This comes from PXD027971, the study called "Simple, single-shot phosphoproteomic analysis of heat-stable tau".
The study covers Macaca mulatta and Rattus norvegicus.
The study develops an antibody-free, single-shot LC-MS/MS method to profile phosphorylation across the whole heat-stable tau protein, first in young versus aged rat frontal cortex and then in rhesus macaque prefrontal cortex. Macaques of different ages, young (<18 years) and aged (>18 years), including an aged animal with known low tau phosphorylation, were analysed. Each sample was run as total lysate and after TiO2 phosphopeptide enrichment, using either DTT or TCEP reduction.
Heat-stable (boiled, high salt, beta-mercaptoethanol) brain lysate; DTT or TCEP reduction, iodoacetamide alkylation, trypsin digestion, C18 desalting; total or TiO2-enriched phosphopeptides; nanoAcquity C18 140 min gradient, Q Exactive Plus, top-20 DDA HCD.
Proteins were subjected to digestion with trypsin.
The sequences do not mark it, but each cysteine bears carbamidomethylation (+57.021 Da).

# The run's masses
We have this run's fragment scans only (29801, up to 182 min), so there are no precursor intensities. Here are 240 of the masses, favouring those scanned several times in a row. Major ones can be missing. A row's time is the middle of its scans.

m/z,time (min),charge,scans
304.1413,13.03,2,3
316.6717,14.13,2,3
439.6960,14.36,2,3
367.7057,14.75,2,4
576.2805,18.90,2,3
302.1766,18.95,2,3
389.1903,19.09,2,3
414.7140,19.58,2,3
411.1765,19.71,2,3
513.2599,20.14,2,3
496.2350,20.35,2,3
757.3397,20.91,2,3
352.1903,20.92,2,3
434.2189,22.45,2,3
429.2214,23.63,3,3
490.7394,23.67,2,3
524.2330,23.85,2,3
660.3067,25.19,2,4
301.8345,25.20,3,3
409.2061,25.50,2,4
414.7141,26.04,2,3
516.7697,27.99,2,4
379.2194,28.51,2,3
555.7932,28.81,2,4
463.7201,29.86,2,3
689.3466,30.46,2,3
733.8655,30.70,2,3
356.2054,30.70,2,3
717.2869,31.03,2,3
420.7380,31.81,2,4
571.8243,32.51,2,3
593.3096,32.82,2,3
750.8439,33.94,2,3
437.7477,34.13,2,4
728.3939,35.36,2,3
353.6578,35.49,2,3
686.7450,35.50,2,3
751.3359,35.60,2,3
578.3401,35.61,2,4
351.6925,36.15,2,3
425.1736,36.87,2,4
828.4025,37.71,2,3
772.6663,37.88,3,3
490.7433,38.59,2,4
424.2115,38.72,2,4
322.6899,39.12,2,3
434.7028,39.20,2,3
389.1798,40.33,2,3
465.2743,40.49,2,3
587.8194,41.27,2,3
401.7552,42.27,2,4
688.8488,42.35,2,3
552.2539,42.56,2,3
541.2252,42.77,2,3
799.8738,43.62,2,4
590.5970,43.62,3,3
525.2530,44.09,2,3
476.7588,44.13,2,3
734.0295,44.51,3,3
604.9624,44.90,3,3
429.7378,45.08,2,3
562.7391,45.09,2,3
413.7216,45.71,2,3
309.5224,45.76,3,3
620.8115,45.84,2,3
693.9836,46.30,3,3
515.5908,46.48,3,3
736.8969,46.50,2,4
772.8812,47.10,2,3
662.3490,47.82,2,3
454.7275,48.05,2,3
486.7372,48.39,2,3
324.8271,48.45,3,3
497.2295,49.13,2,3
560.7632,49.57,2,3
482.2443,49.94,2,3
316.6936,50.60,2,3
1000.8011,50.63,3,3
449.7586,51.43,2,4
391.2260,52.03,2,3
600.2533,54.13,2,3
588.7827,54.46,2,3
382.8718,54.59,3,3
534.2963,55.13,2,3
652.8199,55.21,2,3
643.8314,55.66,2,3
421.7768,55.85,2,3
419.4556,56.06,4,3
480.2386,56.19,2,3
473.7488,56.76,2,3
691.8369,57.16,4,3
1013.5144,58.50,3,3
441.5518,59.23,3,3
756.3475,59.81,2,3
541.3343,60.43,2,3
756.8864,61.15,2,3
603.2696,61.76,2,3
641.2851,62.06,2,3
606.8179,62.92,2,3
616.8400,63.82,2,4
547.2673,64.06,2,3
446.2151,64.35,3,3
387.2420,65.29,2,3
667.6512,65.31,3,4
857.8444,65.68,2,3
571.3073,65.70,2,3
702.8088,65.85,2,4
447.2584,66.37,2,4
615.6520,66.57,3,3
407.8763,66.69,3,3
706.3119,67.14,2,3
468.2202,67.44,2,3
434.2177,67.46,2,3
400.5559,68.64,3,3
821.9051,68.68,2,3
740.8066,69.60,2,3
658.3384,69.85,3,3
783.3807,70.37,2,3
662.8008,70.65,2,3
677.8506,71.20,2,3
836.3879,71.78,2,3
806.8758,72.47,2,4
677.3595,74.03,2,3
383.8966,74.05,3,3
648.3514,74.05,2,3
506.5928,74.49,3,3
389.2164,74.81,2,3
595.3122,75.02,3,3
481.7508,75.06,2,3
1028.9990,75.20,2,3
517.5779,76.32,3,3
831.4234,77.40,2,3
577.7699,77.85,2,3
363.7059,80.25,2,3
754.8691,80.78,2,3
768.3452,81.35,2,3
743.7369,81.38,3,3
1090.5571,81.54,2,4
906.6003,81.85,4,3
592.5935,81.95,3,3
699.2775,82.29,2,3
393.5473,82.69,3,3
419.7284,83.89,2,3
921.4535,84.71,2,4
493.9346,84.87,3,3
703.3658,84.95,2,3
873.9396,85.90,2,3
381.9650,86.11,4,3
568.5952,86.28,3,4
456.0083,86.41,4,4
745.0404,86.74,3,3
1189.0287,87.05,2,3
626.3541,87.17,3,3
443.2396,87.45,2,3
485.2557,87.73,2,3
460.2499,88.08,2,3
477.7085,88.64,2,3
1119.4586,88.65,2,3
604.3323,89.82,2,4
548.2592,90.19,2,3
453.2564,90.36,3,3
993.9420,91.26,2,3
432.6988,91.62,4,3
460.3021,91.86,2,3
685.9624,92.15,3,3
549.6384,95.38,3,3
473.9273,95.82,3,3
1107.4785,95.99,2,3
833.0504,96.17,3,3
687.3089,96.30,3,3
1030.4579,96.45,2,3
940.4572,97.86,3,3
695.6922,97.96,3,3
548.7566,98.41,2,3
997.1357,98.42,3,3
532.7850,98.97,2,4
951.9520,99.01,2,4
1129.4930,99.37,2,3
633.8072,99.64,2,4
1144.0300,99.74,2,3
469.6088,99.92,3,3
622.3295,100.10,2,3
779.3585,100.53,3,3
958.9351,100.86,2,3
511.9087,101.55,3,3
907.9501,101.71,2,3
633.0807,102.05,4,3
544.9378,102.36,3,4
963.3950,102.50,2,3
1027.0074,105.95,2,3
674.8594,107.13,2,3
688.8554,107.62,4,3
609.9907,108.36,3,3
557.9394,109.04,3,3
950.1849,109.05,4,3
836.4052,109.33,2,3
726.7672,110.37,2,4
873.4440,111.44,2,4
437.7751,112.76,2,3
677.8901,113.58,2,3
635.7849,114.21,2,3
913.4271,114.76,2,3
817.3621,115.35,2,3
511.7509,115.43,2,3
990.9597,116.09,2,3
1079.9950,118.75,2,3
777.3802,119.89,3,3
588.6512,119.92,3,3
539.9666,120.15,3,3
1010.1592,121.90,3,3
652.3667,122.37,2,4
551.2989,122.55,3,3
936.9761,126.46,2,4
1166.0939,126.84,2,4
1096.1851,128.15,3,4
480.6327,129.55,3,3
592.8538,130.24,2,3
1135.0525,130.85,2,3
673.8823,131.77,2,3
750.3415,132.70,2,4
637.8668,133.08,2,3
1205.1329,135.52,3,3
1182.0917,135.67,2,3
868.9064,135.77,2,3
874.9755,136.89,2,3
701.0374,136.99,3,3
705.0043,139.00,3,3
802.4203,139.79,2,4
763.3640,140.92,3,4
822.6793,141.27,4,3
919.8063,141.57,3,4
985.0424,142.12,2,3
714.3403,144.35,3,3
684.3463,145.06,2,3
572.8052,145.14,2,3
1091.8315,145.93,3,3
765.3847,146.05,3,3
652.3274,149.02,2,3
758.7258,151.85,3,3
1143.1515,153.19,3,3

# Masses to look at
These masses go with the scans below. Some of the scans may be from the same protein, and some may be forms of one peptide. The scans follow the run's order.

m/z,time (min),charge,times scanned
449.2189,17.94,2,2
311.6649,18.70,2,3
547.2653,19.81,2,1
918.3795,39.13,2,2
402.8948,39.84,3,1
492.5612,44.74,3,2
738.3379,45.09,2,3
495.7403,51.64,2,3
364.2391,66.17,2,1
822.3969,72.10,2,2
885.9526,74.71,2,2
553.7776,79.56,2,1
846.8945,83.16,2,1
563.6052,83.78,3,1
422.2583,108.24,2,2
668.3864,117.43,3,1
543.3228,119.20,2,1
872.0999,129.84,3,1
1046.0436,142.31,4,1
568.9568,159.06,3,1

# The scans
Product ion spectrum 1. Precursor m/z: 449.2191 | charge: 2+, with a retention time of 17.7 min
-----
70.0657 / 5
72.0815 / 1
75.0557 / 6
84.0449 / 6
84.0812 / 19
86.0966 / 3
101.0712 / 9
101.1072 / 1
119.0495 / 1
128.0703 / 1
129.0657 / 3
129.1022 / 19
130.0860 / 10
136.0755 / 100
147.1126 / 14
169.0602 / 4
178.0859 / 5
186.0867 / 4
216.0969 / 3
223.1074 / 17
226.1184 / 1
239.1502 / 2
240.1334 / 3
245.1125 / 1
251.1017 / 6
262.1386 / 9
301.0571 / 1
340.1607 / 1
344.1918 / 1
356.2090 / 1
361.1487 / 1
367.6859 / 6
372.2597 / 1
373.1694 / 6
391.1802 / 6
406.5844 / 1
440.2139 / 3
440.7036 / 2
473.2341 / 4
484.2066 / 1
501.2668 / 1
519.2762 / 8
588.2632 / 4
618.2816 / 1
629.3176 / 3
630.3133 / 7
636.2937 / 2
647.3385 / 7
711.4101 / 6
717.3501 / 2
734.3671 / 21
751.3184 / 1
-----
Best match: YSQKEDK
Confidence: very strong, 99%
Labelled peaks: y1 147.11, y2 262.14, y3 391.18, y4 519.28, y5 647.34, y6 734.37, y6^2 367.69, b2 251.10, b5 636.29, b6 751.32, y1-H2O 129.10, y1-NH3 130.09, y2-NH3 245.11, y3-H2O 373.17, y4-H2O 501.27, y5-H2O 629.32, y5-NH3 630.31, b3-H2O 361.15, b5-H2O 618.28, a2 223.11, p-H2O^2 440.21, p-NH3^2 440.70, internal-SQ 216.10, internal-SQK 344.19, internal-SQKE 473.23, immonium E-H2O 84.04, immonium K-NH3 84.08, immonium Q 101.07, immonium K 101.11, immonium Y 136.08

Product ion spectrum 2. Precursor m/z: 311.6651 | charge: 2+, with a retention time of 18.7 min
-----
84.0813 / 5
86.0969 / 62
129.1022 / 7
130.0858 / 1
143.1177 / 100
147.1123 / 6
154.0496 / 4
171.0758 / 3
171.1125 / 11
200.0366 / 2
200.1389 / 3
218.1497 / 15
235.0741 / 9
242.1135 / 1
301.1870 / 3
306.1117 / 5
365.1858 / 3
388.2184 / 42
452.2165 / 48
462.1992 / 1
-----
Best match: no confident match

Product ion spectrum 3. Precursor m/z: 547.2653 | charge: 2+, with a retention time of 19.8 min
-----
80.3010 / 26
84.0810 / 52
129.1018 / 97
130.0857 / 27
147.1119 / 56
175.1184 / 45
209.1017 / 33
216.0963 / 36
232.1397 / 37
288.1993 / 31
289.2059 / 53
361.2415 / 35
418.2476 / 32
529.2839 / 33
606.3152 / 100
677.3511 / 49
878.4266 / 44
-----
Best match: TNSNASTVSGR
Confidence: very strong, 99%
Labelled peaks: y1 175.12, y2 232.14, y6 606.32, y7 677.35, y9 878.43, b2 216.10

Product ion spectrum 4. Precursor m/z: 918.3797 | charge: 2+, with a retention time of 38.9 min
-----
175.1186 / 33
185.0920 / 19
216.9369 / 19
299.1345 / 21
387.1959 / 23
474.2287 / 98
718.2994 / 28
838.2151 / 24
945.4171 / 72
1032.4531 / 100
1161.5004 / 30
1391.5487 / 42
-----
Best match: GATSQDDESGGIEDSPDR
Confidence: strong, 90%
Labelled peaks: y1 175.12, y3 387.20, y4 474.23, y6 718.30, y9 945.42, y10 1032.45, y11 1161.50, y13 1391.55, b4-H2O 299.13, internal-SP 185.09

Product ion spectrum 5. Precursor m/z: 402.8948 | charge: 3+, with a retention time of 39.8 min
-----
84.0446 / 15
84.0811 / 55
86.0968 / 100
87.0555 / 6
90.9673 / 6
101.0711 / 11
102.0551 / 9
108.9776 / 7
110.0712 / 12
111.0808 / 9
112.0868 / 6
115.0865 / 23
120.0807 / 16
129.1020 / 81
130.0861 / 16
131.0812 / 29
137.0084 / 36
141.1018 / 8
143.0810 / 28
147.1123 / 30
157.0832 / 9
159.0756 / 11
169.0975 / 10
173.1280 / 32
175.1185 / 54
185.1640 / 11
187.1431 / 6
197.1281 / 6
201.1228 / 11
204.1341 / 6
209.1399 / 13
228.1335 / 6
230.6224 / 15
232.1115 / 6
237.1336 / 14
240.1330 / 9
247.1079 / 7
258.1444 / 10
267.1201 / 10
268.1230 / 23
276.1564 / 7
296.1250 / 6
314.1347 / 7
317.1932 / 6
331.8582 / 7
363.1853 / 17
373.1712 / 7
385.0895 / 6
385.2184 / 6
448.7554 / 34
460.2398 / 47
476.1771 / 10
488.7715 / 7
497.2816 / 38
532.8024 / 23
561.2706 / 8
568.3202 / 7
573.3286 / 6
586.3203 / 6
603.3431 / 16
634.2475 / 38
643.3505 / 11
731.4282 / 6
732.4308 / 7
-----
Best match: AAAPPRPGGASVR
Confidence: very strong, 99%
Labelled peaks: y1 175.12, y7 643.35, y9^2 448.76, y10^2 497.28, y10^3 331.86, y11^2 532.80, y12^2 568.32, b2 143.08, y10-NH3^2 488.77, a2 115.09, internal-AAP 240.13, internal-ASV 258.14, immonium R-NH3 112.09

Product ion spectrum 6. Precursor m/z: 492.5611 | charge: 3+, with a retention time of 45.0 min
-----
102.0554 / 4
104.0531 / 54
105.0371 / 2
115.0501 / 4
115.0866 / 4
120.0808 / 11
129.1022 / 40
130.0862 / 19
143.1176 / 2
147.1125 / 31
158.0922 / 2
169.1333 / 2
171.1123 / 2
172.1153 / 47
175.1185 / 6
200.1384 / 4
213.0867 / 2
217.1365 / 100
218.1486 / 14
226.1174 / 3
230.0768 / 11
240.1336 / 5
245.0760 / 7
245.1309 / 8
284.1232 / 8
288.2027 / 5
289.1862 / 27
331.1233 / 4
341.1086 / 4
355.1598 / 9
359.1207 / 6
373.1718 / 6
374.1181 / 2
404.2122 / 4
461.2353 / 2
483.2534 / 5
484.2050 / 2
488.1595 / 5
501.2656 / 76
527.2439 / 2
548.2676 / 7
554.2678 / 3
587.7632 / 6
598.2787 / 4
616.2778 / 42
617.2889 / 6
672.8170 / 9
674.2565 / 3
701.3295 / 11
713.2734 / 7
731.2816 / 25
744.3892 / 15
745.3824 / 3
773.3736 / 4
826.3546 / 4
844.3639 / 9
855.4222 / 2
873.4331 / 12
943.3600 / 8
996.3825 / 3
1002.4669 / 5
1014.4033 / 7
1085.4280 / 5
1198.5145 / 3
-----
Best match: MLGGDEEKDPDAAK
Confidence: very strong, 99%
Labelled peaks: y1 147.11, y2 218.15, y3 289.19, y4 404.21, y5 501.27, y7 744.39, y8 873.43, y9 1002.47, y11^2 587.76, y12^2 616.28, y13^2 672.82, b2 245.13, y1-H2O 129.10, y1-NH3 130.09, y2-H2O 200.14, y5-H2O 483.25, y6-H2O 598.28, y8-H2O 855.42, a2 217.14, internal-GG 115.05, internal-LG-CO 143.12, internal-LG 171.11, internal-DP 213.09, internal-GGD 230.08, internal-DE 245.08, internal-PDA 284.12, internal-PDAA 355.16, internal-GGDE 359.12, internal-EKD 373.17, internal-DEE 374.12, immonium E 102.06, immonium M 104.05

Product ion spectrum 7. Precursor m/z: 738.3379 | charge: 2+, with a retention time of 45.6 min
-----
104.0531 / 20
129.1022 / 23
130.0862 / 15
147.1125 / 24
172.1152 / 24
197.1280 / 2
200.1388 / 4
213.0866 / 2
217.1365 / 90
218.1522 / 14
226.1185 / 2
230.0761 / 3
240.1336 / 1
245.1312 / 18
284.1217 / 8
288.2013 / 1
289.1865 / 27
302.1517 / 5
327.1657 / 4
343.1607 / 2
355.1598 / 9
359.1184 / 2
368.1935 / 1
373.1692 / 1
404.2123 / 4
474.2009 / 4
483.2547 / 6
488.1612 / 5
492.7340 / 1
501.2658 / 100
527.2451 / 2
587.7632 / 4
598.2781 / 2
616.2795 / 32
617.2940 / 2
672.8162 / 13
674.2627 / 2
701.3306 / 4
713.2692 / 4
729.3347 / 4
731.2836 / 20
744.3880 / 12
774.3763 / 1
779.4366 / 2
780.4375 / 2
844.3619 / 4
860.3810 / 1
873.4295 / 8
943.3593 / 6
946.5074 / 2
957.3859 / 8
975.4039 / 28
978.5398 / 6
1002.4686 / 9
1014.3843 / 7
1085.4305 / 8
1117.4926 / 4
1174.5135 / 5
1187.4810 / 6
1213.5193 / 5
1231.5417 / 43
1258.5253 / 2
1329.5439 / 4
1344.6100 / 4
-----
The same neutral mass as scan 6, at another charge. Recurring here: scan 6's y4, y5, y7, y8, y9, y11^2, y12^2 and y13^2.
Best match: MLGGDEEKDPDAAK
Confidence: very strong, 99%
Labelled peaks: y1 147.11, y2 218.15, y3 289.19, y4 404.21, y5 501.27, y7 744.39, y8 873.43, y9 1002.47, y10 1117.49, y11 1174.51, y11^2 587.76, y12 1231.54, y12^2 616.28, y13 1344.61, y13^2 672.82, b2 245.13, b3 302.15, b5 474.20, b8 860.38, b9 975.40, b11 1187.48, b12 1258.53, y1-H2O 129.10, y1-NH3 130.09, y2-H2O 200.14, y5-H2O 483.25, y6-H2O 598.28, y9-H2O^2 492.73, y12-H2O 1213.52, b9-H2O 957.39, a2 217.14, p-H2O^2 729.33, internal-DP 213.09, internal-GGD 230.08, internal-PDA 284.12, internal-LGGD 343.16, internal-PDAA 355.16, internal-GGDE 359.12, internal-EKD 373.17, immonium M 104.05

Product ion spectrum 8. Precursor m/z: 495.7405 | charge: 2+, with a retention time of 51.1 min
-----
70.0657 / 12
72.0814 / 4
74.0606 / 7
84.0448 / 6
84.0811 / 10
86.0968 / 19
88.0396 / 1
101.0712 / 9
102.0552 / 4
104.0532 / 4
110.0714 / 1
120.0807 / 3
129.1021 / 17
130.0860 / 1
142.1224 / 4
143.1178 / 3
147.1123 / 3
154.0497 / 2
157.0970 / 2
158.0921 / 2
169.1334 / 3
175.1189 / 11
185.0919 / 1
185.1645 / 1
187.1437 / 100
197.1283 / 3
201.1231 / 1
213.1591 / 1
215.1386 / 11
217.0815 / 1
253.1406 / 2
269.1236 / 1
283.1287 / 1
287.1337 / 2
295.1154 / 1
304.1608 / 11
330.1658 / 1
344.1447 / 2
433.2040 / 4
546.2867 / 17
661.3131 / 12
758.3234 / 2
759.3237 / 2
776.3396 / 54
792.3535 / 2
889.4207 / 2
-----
Best match: TIDDLEER
Confidence: strong, 95%
Labelled peaks: y1 175.12, y2 304.16, y3 433.20, y4 546.29, y5 661.31, y6 776.34, y7 889.42, b2 215.14, b3 330.17, y1-NH3 158.09, y2-NH3 287.13, y6-H2O 758.32, b2-H2O 197.13, a1 74.06, a2 187.14, internal-IDD 344.14, immonium E-H2O 84.04, immonium L/I 86.10, immonium D 88.04, immonium E 102.06

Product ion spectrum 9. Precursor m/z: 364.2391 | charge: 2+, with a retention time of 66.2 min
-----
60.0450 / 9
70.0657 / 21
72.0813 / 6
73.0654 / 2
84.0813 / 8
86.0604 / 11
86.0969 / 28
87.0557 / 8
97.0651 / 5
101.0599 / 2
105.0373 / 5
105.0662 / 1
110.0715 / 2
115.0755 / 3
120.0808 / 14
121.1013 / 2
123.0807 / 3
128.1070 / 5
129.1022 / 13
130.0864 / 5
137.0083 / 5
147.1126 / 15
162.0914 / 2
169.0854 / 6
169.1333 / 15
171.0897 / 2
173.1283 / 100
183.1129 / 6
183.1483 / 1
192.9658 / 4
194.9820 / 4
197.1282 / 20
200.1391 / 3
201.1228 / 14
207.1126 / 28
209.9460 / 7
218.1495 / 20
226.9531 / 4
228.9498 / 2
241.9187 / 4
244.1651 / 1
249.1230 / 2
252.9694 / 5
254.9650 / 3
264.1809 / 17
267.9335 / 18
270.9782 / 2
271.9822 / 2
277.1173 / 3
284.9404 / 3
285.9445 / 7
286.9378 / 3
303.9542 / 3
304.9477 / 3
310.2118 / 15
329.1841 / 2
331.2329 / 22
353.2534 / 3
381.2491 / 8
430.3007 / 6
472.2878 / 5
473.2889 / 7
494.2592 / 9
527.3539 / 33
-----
Best match: SIPVLAK
Confidence: moderate, 80%
Labelled peaks: y1 147.11, y2 218.15, y3 331.23, y4 430.30, y5 527.35, y5^2 264.18, b2 201.12, y1-H2O 129.10, y1-NH3 130.09, y2-H2O 200.14, b2-H2O 183.11, a1 60.05, a2 173.13, internal-PV-CO 169.13, internal-PV 197.13, internal-IPV 310.21, internal-PVLA 381.25, immonium P 70.07, immonium V 72.08, immonium K-NH3 84.08, immonium L/I 86.10

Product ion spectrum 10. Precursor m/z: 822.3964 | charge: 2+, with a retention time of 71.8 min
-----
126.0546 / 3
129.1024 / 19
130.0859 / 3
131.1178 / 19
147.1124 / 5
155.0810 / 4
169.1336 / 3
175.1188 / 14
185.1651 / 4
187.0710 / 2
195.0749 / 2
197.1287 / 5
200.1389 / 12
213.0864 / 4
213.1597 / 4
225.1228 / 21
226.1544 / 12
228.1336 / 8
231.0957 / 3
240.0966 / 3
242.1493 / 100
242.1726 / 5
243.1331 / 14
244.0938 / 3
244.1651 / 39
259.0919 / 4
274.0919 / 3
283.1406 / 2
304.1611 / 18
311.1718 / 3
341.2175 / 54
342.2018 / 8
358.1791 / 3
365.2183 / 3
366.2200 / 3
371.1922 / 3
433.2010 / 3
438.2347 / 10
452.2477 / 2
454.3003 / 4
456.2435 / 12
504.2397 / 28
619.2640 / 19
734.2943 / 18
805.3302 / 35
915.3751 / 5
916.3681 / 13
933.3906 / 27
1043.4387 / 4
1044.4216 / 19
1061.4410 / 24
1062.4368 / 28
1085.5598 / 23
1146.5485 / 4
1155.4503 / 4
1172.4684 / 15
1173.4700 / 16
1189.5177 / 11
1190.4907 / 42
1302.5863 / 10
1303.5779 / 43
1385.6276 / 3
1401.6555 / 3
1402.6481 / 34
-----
Best match: IQVLQ[Deamidated]QQADDAEER
Confidence: strong, 95%
Labelled peaks: y1 175.12, y2 304.16, y3 433.20, y4 504.24, y5 619.26, y6 734.29, y7 805.33, y8 933.39, y9 1061.44, y10 1190.49, y11 1303.58, y12 1402.65, b2 242.15, b3 341.22, b4 454.30, y8-H2O 915.38, y8-NH3 916.37, y9-H2O 1043.44, y9-NH3 1044.42, y10-H2O 1172.47, y10-NH3 1173.47, b2-NH3 225.12, internal-VL-CO 185.17, internal-AD 187.07, internal-QV-CO 200.14, internal-VL 213.16, internal-QV 228.13, internal-EE-CO 231.10, internal-LQ[Deamidated] 243.13, internal-EE 259.09, internal-VLQ[Deamidated] 342.20, internal-LQ[Deamidated]Q 371.19, y9 iso1 1062.44

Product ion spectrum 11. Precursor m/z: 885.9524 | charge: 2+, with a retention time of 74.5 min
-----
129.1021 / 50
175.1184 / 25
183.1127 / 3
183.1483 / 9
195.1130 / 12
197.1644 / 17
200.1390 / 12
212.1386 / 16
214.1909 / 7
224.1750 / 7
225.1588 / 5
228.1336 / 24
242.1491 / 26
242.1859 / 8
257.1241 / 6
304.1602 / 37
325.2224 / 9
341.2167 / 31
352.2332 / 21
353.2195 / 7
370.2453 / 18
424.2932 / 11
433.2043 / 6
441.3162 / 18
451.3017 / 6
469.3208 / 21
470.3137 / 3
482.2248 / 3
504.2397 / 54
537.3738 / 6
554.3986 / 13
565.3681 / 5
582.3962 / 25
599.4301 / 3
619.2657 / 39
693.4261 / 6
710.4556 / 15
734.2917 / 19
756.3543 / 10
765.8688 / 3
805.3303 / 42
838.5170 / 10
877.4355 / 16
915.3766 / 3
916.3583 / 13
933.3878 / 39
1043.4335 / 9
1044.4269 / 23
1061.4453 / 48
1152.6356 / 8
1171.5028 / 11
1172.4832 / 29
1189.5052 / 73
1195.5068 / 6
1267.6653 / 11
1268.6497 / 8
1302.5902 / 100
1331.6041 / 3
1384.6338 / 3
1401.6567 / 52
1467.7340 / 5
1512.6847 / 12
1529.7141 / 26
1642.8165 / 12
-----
Against scan 10, the neutral mass is about 127.11 Da heavier. Shared peaks include scan 10's y2, y3, y4, y5, y6, y7, y8 and y9.
Best match: KIQVLQQQADDAEER
Confidence: very strong, 99%
Labelled peaks: y1 175.12, y2 304.16, y3 433.20, y4 504.24, y5 619.27, y6 734.29, y7 805.33, y8 933.39, y9 1061.45, y10 1189.51, y11 1302.59, y12 1401.66, y13 1529.71, b2 242.19, b3 370.25, b5 582.40, b6 710.46, b7 838.52, b10 1152.64, b11 1267.67, b13 1467.73, y8-H2O 915.38, y8-NH3 916.36, y9-H2O 1043.43, y9-NH3 1044.43, y10-H2O 1171.50, y10-NH3 1172.48, y12-NH3 1384.63, y13-NH3 1512.68, y13-H2O^2 756.35, b2-H2O 224.18, b2-NH3 225.16, b3-H2O 352.23, b3-NH3 353.22, b4-H2O 451.30, b5-NH3 565.37, b6-NH3 693.43, a2 214.19, a5 554.40, p-NH3^2 877.44, internal-QV-CO 200.14, internal-QV 228.13, internal-IQ 242.15, internal-QQ 257.12, internal-IQV 341.22

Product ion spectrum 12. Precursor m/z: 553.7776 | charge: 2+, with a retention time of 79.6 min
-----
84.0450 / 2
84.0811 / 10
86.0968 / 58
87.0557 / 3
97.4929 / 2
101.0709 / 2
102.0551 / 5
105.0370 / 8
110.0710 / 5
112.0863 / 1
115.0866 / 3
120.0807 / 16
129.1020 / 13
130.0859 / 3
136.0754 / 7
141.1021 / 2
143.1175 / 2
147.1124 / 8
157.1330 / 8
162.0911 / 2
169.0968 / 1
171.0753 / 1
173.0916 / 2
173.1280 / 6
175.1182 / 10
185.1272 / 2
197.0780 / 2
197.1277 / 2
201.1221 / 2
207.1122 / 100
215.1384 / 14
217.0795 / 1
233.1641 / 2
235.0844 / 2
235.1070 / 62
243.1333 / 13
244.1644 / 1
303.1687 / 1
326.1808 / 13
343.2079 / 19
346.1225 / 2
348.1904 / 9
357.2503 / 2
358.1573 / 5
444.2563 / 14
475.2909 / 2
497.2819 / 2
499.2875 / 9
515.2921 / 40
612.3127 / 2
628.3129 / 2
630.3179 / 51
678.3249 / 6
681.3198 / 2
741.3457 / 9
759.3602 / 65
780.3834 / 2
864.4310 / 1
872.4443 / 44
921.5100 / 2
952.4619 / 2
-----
Best match: SFLEDATPAR
Confidence: very strong, 99%
Labelled peaks: y1 175.12, y3 343.21, y4 444.26, y5 515.29, y6 630.32, y7 759.36, y8 872.44, b2 235.11, b3 348.19, y3-NH3 326.18, y5-H2O 497.28, y6-H2O 612.31, y7-H2O 741.35, a2 207.11, internal-PA-CO 141.10, internal-PA 169.10, internal-AT 173.09, internal-LE-CO 215.14, internal-LE 243.13, internal-LED 358.16, immonium E-H2O 84.05, immonium L/I 86.10, immonium E 102.06, immonium R-NH3 112.09, immonium F 120.08

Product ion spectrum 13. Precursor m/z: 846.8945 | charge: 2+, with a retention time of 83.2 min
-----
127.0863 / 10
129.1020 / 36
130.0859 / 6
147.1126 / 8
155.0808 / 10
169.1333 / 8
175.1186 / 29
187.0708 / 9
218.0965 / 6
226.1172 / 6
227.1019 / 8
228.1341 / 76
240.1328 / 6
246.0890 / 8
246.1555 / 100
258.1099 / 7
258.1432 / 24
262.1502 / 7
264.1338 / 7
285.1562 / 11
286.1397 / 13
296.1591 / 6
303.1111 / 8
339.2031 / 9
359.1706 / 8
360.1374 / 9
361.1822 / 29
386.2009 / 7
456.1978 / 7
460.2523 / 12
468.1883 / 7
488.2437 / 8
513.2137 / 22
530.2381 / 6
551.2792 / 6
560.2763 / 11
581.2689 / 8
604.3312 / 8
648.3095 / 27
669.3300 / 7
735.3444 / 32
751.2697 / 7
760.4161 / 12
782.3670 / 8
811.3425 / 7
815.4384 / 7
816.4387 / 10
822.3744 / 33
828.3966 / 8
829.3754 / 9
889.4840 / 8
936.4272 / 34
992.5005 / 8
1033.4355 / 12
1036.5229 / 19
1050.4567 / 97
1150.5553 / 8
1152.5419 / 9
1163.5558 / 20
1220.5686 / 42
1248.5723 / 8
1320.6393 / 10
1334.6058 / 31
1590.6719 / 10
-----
Best match: INMNGINNSSGMVDAR
Confidence: very strong, 99%
Labelled peaks: y1 175.12, y2 246.16, y3 361.18, y4 460.25, y6 648.31, y7 735.34, y8 822.37, y9 936.43, y10 1050.46, y11 1163.56, y12 1220.57, y13 1334.61, b2 228.13, b3 359.17, b5 530.24, y10-NH3 1033.44, b5-NH3 513.21, internal-DA 187.07, internal-NM-CO 218.10, internal-NM 246.09, internal-NGI 285.16, internal-VDA 286.14, internal-MNG 303.11

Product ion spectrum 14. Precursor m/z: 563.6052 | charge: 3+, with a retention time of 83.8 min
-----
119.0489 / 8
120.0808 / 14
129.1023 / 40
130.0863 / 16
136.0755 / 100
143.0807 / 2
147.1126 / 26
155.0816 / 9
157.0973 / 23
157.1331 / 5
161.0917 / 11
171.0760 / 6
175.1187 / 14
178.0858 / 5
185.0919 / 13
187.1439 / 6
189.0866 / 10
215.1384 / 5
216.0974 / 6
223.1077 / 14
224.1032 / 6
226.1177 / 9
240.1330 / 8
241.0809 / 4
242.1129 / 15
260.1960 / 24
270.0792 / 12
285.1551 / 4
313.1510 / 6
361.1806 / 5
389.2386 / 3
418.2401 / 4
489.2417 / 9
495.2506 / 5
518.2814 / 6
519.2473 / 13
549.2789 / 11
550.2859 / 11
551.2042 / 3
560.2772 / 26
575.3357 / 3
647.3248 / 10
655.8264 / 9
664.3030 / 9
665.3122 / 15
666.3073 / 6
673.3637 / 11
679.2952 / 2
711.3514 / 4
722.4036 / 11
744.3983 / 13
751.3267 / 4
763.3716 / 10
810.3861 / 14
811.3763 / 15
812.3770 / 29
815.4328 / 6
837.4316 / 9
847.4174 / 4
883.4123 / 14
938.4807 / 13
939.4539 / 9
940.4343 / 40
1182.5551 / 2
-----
Against scan 1, this peptide measures about 791.37 Da heavier. Recurring here: that scan's b6 and y1. Shifted by that mass, divided by the ion's charge: scan 1's y3 to 1182.56 (y9 here), y6^2 to 763.37 (y12^2 here).
Best match: YSQKEDKYEEEIK
Confidence: very strong, 99%
Labelled peaks: y1 147.11, y2 260.20, y3 389.24, y4 518.28, y5 647.32, y6 810.39, y7 938.48, y9 1182.56, y10^2 655.83, y12^2 763.37, b6 751.33, y1-H2O 129.10, y1-NH3 130.09, b4-H2O 489.24, a2 223.11, immonium Y 136.08
Further peaks fit a co-eluting peptide: SPGAFDMSGVR [z=2] - y1 175.12, b2 185.09, b3 242.11, b4 313.15, y4 418.24, y5 549.28, y6 664.30, y7 811.38

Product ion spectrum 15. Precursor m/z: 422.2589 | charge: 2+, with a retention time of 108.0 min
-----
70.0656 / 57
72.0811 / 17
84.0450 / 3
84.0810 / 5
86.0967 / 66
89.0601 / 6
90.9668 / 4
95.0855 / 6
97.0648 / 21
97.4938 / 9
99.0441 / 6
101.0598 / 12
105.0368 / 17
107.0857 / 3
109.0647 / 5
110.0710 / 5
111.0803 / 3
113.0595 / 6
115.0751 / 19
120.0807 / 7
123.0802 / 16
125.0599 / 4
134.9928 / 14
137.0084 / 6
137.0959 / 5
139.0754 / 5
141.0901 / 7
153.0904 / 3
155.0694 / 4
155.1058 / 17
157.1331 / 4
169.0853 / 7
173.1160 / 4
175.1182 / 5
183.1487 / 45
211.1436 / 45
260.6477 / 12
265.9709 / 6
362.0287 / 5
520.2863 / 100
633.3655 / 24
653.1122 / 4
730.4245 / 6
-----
Best match: LPLPTFR
Confidence: strong, 85%
Labelled peaks: y1 175.12, y4 520.29, y4^2 260.65, y5 633.37, y6 730.42, b2 211.14, a2 183.15, immonium P 70.07, immonium L/I 86.10, immonium F 120.08

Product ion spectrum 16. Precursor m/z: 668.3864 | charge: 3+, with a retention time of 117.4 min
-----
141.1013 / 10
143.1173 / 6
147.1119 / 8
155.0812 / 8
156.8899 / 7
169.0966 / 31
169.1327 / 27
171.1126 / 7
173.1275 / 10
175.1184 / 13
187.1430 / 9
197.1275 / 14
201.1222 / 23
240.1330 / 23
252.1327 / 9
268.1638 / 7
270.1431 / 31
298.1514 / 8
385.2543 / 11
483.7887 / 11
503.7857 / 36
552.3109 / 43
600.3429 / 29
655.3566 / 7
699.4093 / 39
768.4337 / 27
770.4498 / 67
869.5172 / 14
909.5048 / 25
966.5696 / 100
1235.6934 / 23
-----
Best match: WKTPAAIPATPVAVSQPIR
Confidence: very strong, 99%
Labelled peaks: y1 175.12, y3 385.25, y5 600.34, y6 699.41, y7 770.45, y8 869.52, y9 966.57, y9^2 483.79, b6 655.36, b7 768.43, b2-NH3 298.15, internal-PA-CO 141.10, internal-VA-CO 143.12, internal-PA 169.10, internal-PV-CO 169.13, internal-VA 171.11, internal-PV 197.13, internal-PAA 240.13, internal-TPA-H2O 252.13, internal-PVA 268.16, internal-TPA 270.14

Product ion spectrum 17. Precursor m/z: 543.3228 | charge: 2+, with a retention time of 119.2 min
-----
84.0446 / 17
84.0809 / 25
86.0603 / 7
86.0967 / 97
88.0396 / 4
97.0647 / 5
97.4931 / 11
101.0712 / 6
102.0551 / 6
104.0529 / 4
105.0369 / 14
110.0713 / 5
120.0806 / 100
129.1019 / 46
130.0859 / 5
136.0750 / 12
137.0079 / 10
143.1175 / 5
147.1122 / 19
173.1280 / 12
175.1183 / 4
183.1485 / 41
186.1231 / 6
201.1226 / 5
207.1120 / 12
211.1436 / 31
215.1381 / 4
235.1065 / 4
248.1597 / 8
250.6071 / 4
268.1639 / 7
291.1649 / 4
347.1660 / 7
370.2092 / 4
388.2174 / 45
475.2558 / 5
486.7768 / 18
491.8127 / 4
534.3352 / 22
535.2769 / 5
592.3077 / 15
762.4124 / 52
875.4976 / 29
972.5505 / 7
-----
Best match: IPLGLGFPSGK
Confidence: very strong, 99%
Labelled peaks: y1 147.11, y3 291.16, y4 388.22, y6 592.31, y8 762.41, y9 875.50, y10 972.55, y10^2 486.78, b2 211.14, y1-H2O 129.10, y1-NH3 130.09, y2-H2O 186.12, y4-H2O 370.21, a2 183.15, internal-PLG 268.16, immonium K-NH3 84.08, immonium L/I 86.10, immonium F 120.08

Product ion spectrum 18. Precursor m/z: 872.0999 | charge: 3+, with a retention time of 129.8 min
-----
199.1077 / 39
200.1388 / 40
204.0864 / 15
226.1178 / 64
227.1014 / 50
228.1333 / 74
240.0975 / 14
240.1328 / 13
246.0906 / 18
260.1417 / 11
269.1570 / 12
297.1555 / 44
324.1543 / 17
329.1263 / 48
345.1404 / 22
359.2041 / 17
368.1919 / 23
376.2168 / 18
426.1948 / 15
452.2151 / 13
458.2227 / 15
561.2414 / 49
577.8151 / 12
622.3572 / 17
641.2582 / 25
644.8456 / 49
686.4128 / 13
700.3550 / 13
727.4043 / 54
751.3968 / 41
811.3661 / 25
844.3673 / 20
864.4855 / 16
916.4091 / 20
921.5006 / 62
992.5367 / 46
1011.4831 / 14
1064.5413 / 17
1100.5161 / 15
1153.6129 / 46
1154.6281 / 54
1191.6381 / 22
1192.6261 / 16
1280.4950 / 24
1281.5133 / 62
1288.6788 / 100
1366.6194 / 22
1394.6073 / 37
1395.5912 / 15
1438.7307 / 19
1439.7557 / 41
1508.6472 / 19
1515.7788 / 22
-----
Best match: TQDISQQDLAPEPGAAAGLEVFTQK
Confidence: strong, 90%
Labelled peaks: y3 376.22, y5 622.36, y6 751.40, y7 864.49, y8 921.50, y9 992.54, y12 1191.64, y13 1288.68, y13^2 644.85, b3 345.14, b4 458.22, b8 916.41, b10 1100.52, y14-H2O^2 700.36, b9-H2O 1011.48, internal-PGA 226.12, internal-PGAA 297.16, internal-PEP 324.15, internal-PGAAA 368.19, internal-PEPGA 452.22

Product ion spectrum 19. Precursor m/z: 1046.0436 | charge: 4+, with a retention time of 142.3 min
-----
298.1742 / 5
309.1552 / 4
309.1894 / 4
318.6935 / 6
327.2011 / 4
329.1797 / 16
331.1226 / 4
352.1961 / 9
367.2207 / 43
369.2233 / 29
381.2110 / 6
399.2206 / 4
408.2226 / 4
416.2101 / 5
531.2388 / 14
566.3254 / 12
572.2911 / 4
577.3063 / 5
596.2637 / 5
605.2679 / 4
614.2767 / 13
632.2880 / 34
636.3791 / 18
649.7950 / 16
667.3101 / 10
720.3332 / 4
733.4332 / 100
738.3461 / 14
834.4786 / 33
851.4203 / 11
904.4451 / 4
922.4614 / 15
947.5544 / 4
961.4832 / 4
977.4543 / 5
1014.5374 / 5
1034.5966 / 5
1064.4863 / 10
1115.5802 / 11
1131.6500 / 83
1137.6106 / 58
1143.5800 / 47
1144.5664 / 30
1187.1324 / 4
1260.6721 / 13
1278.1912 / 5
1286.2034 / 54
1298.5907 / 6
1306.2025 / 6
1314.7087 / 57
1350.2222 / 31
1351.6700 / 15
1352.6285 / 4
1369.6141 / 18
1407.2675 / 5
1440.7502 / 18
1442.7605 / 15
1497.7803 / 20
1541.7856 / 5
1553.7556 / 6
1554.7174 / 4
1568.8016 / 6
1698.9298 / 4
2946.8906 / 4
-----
Best match: unknown

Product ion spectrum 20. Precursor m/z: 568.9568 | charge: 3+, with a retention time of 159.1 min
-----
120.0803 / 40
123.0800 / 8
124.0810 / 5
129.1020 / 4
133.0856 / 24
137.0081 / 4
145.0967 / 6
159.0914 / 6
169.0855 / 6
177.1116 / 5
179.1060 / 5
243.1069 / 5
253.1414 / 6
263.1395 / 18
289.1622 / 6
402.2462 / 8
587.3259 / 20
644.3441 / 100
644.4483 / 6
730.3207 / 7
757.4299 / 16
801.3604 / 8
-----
Best match: TAADELEAFLGGGALGGR
Confidence: strong, 90%
Labelled peaks: y3 289.16, y4 402.25, y7 587.33, y8 644.34, y9 757.43, b7 730.32, b8 801.36, a2 145.10, internal-GGGA 243.11, immonium F 120.08

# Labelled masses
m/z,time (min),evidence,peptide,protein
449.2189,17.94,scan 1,YSQKEDK,TPM3 (or a close relative)
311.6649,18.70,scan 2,unknown,-
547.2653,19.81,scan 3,TNSNASTVSGR,FOXO3
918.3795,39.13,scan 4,GATSQDDESGGIEDSPDR,EPB41L1
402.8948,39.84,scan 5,AAAPPRPGGASVR,C9orf86
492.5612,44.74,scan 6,MLGGDEEKDPDAAK,CPLX1
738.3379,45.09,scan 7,MLGGDEEKDPDAAK,CPLX1
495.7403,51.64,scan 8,TIDDLEER,TPM3 (or a close relative)
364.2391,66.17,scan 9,SIPVLAK (uncertain),"Ube2v2, if the peptide is right"
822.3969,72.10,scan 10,IQVLQ[Deamidated]QQADDAEER,TPM3
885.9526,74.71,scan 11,KIQVLQQQADDAEER,TPM3
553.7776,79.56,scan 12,SFLEDATPAR,C9orf86
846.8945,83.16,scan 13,INMNGINNSSGMVDAR,Ube2v2
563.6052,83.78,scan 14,YSQKEDKYEEEIK,TPM3 (or a close relative)
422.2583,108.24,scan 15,LPLPTFR,C9orf86
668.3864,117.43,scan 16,WKTPAAIPATPVAVSQPIR,Afadin (G7MR78)
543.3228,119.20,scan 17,IPLGLGFPSGK,EPB41L1
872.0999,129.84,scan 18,TQDISQQDLAPEPGAAAGLEVFTQK,EPB41L1
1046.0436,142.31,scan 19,unknown,-
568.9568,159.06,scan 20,TAADELEAFLGGGALGGR,C9orf86

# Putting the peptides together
- Scans 1, 8, 10, 11 and 14: 5 peptides of Tropomyosin 3 (TPM3, A0A5K1VBZ1). These scans cover residues 13-27, 178-190 and 216-223 of its 247 residues. 3 of the peptides could also come from a close relative.
- Scans 4, 17 and 18: 3 peptides of Erythrocyte membrane protein band 4.1 like 1 (EPB41L1, F6UAX5). These scans cover residues 560-584, 1089-1099 and 1379-1396 of its 1595 residues.
- Scans 5, 12, 15 and 20: 4 peptides of Rab-like protein 6 (C9orf86, I0FT90). These scans cover residues 402-411, 515-527, 614-620 and 701-718 of its 728 residues.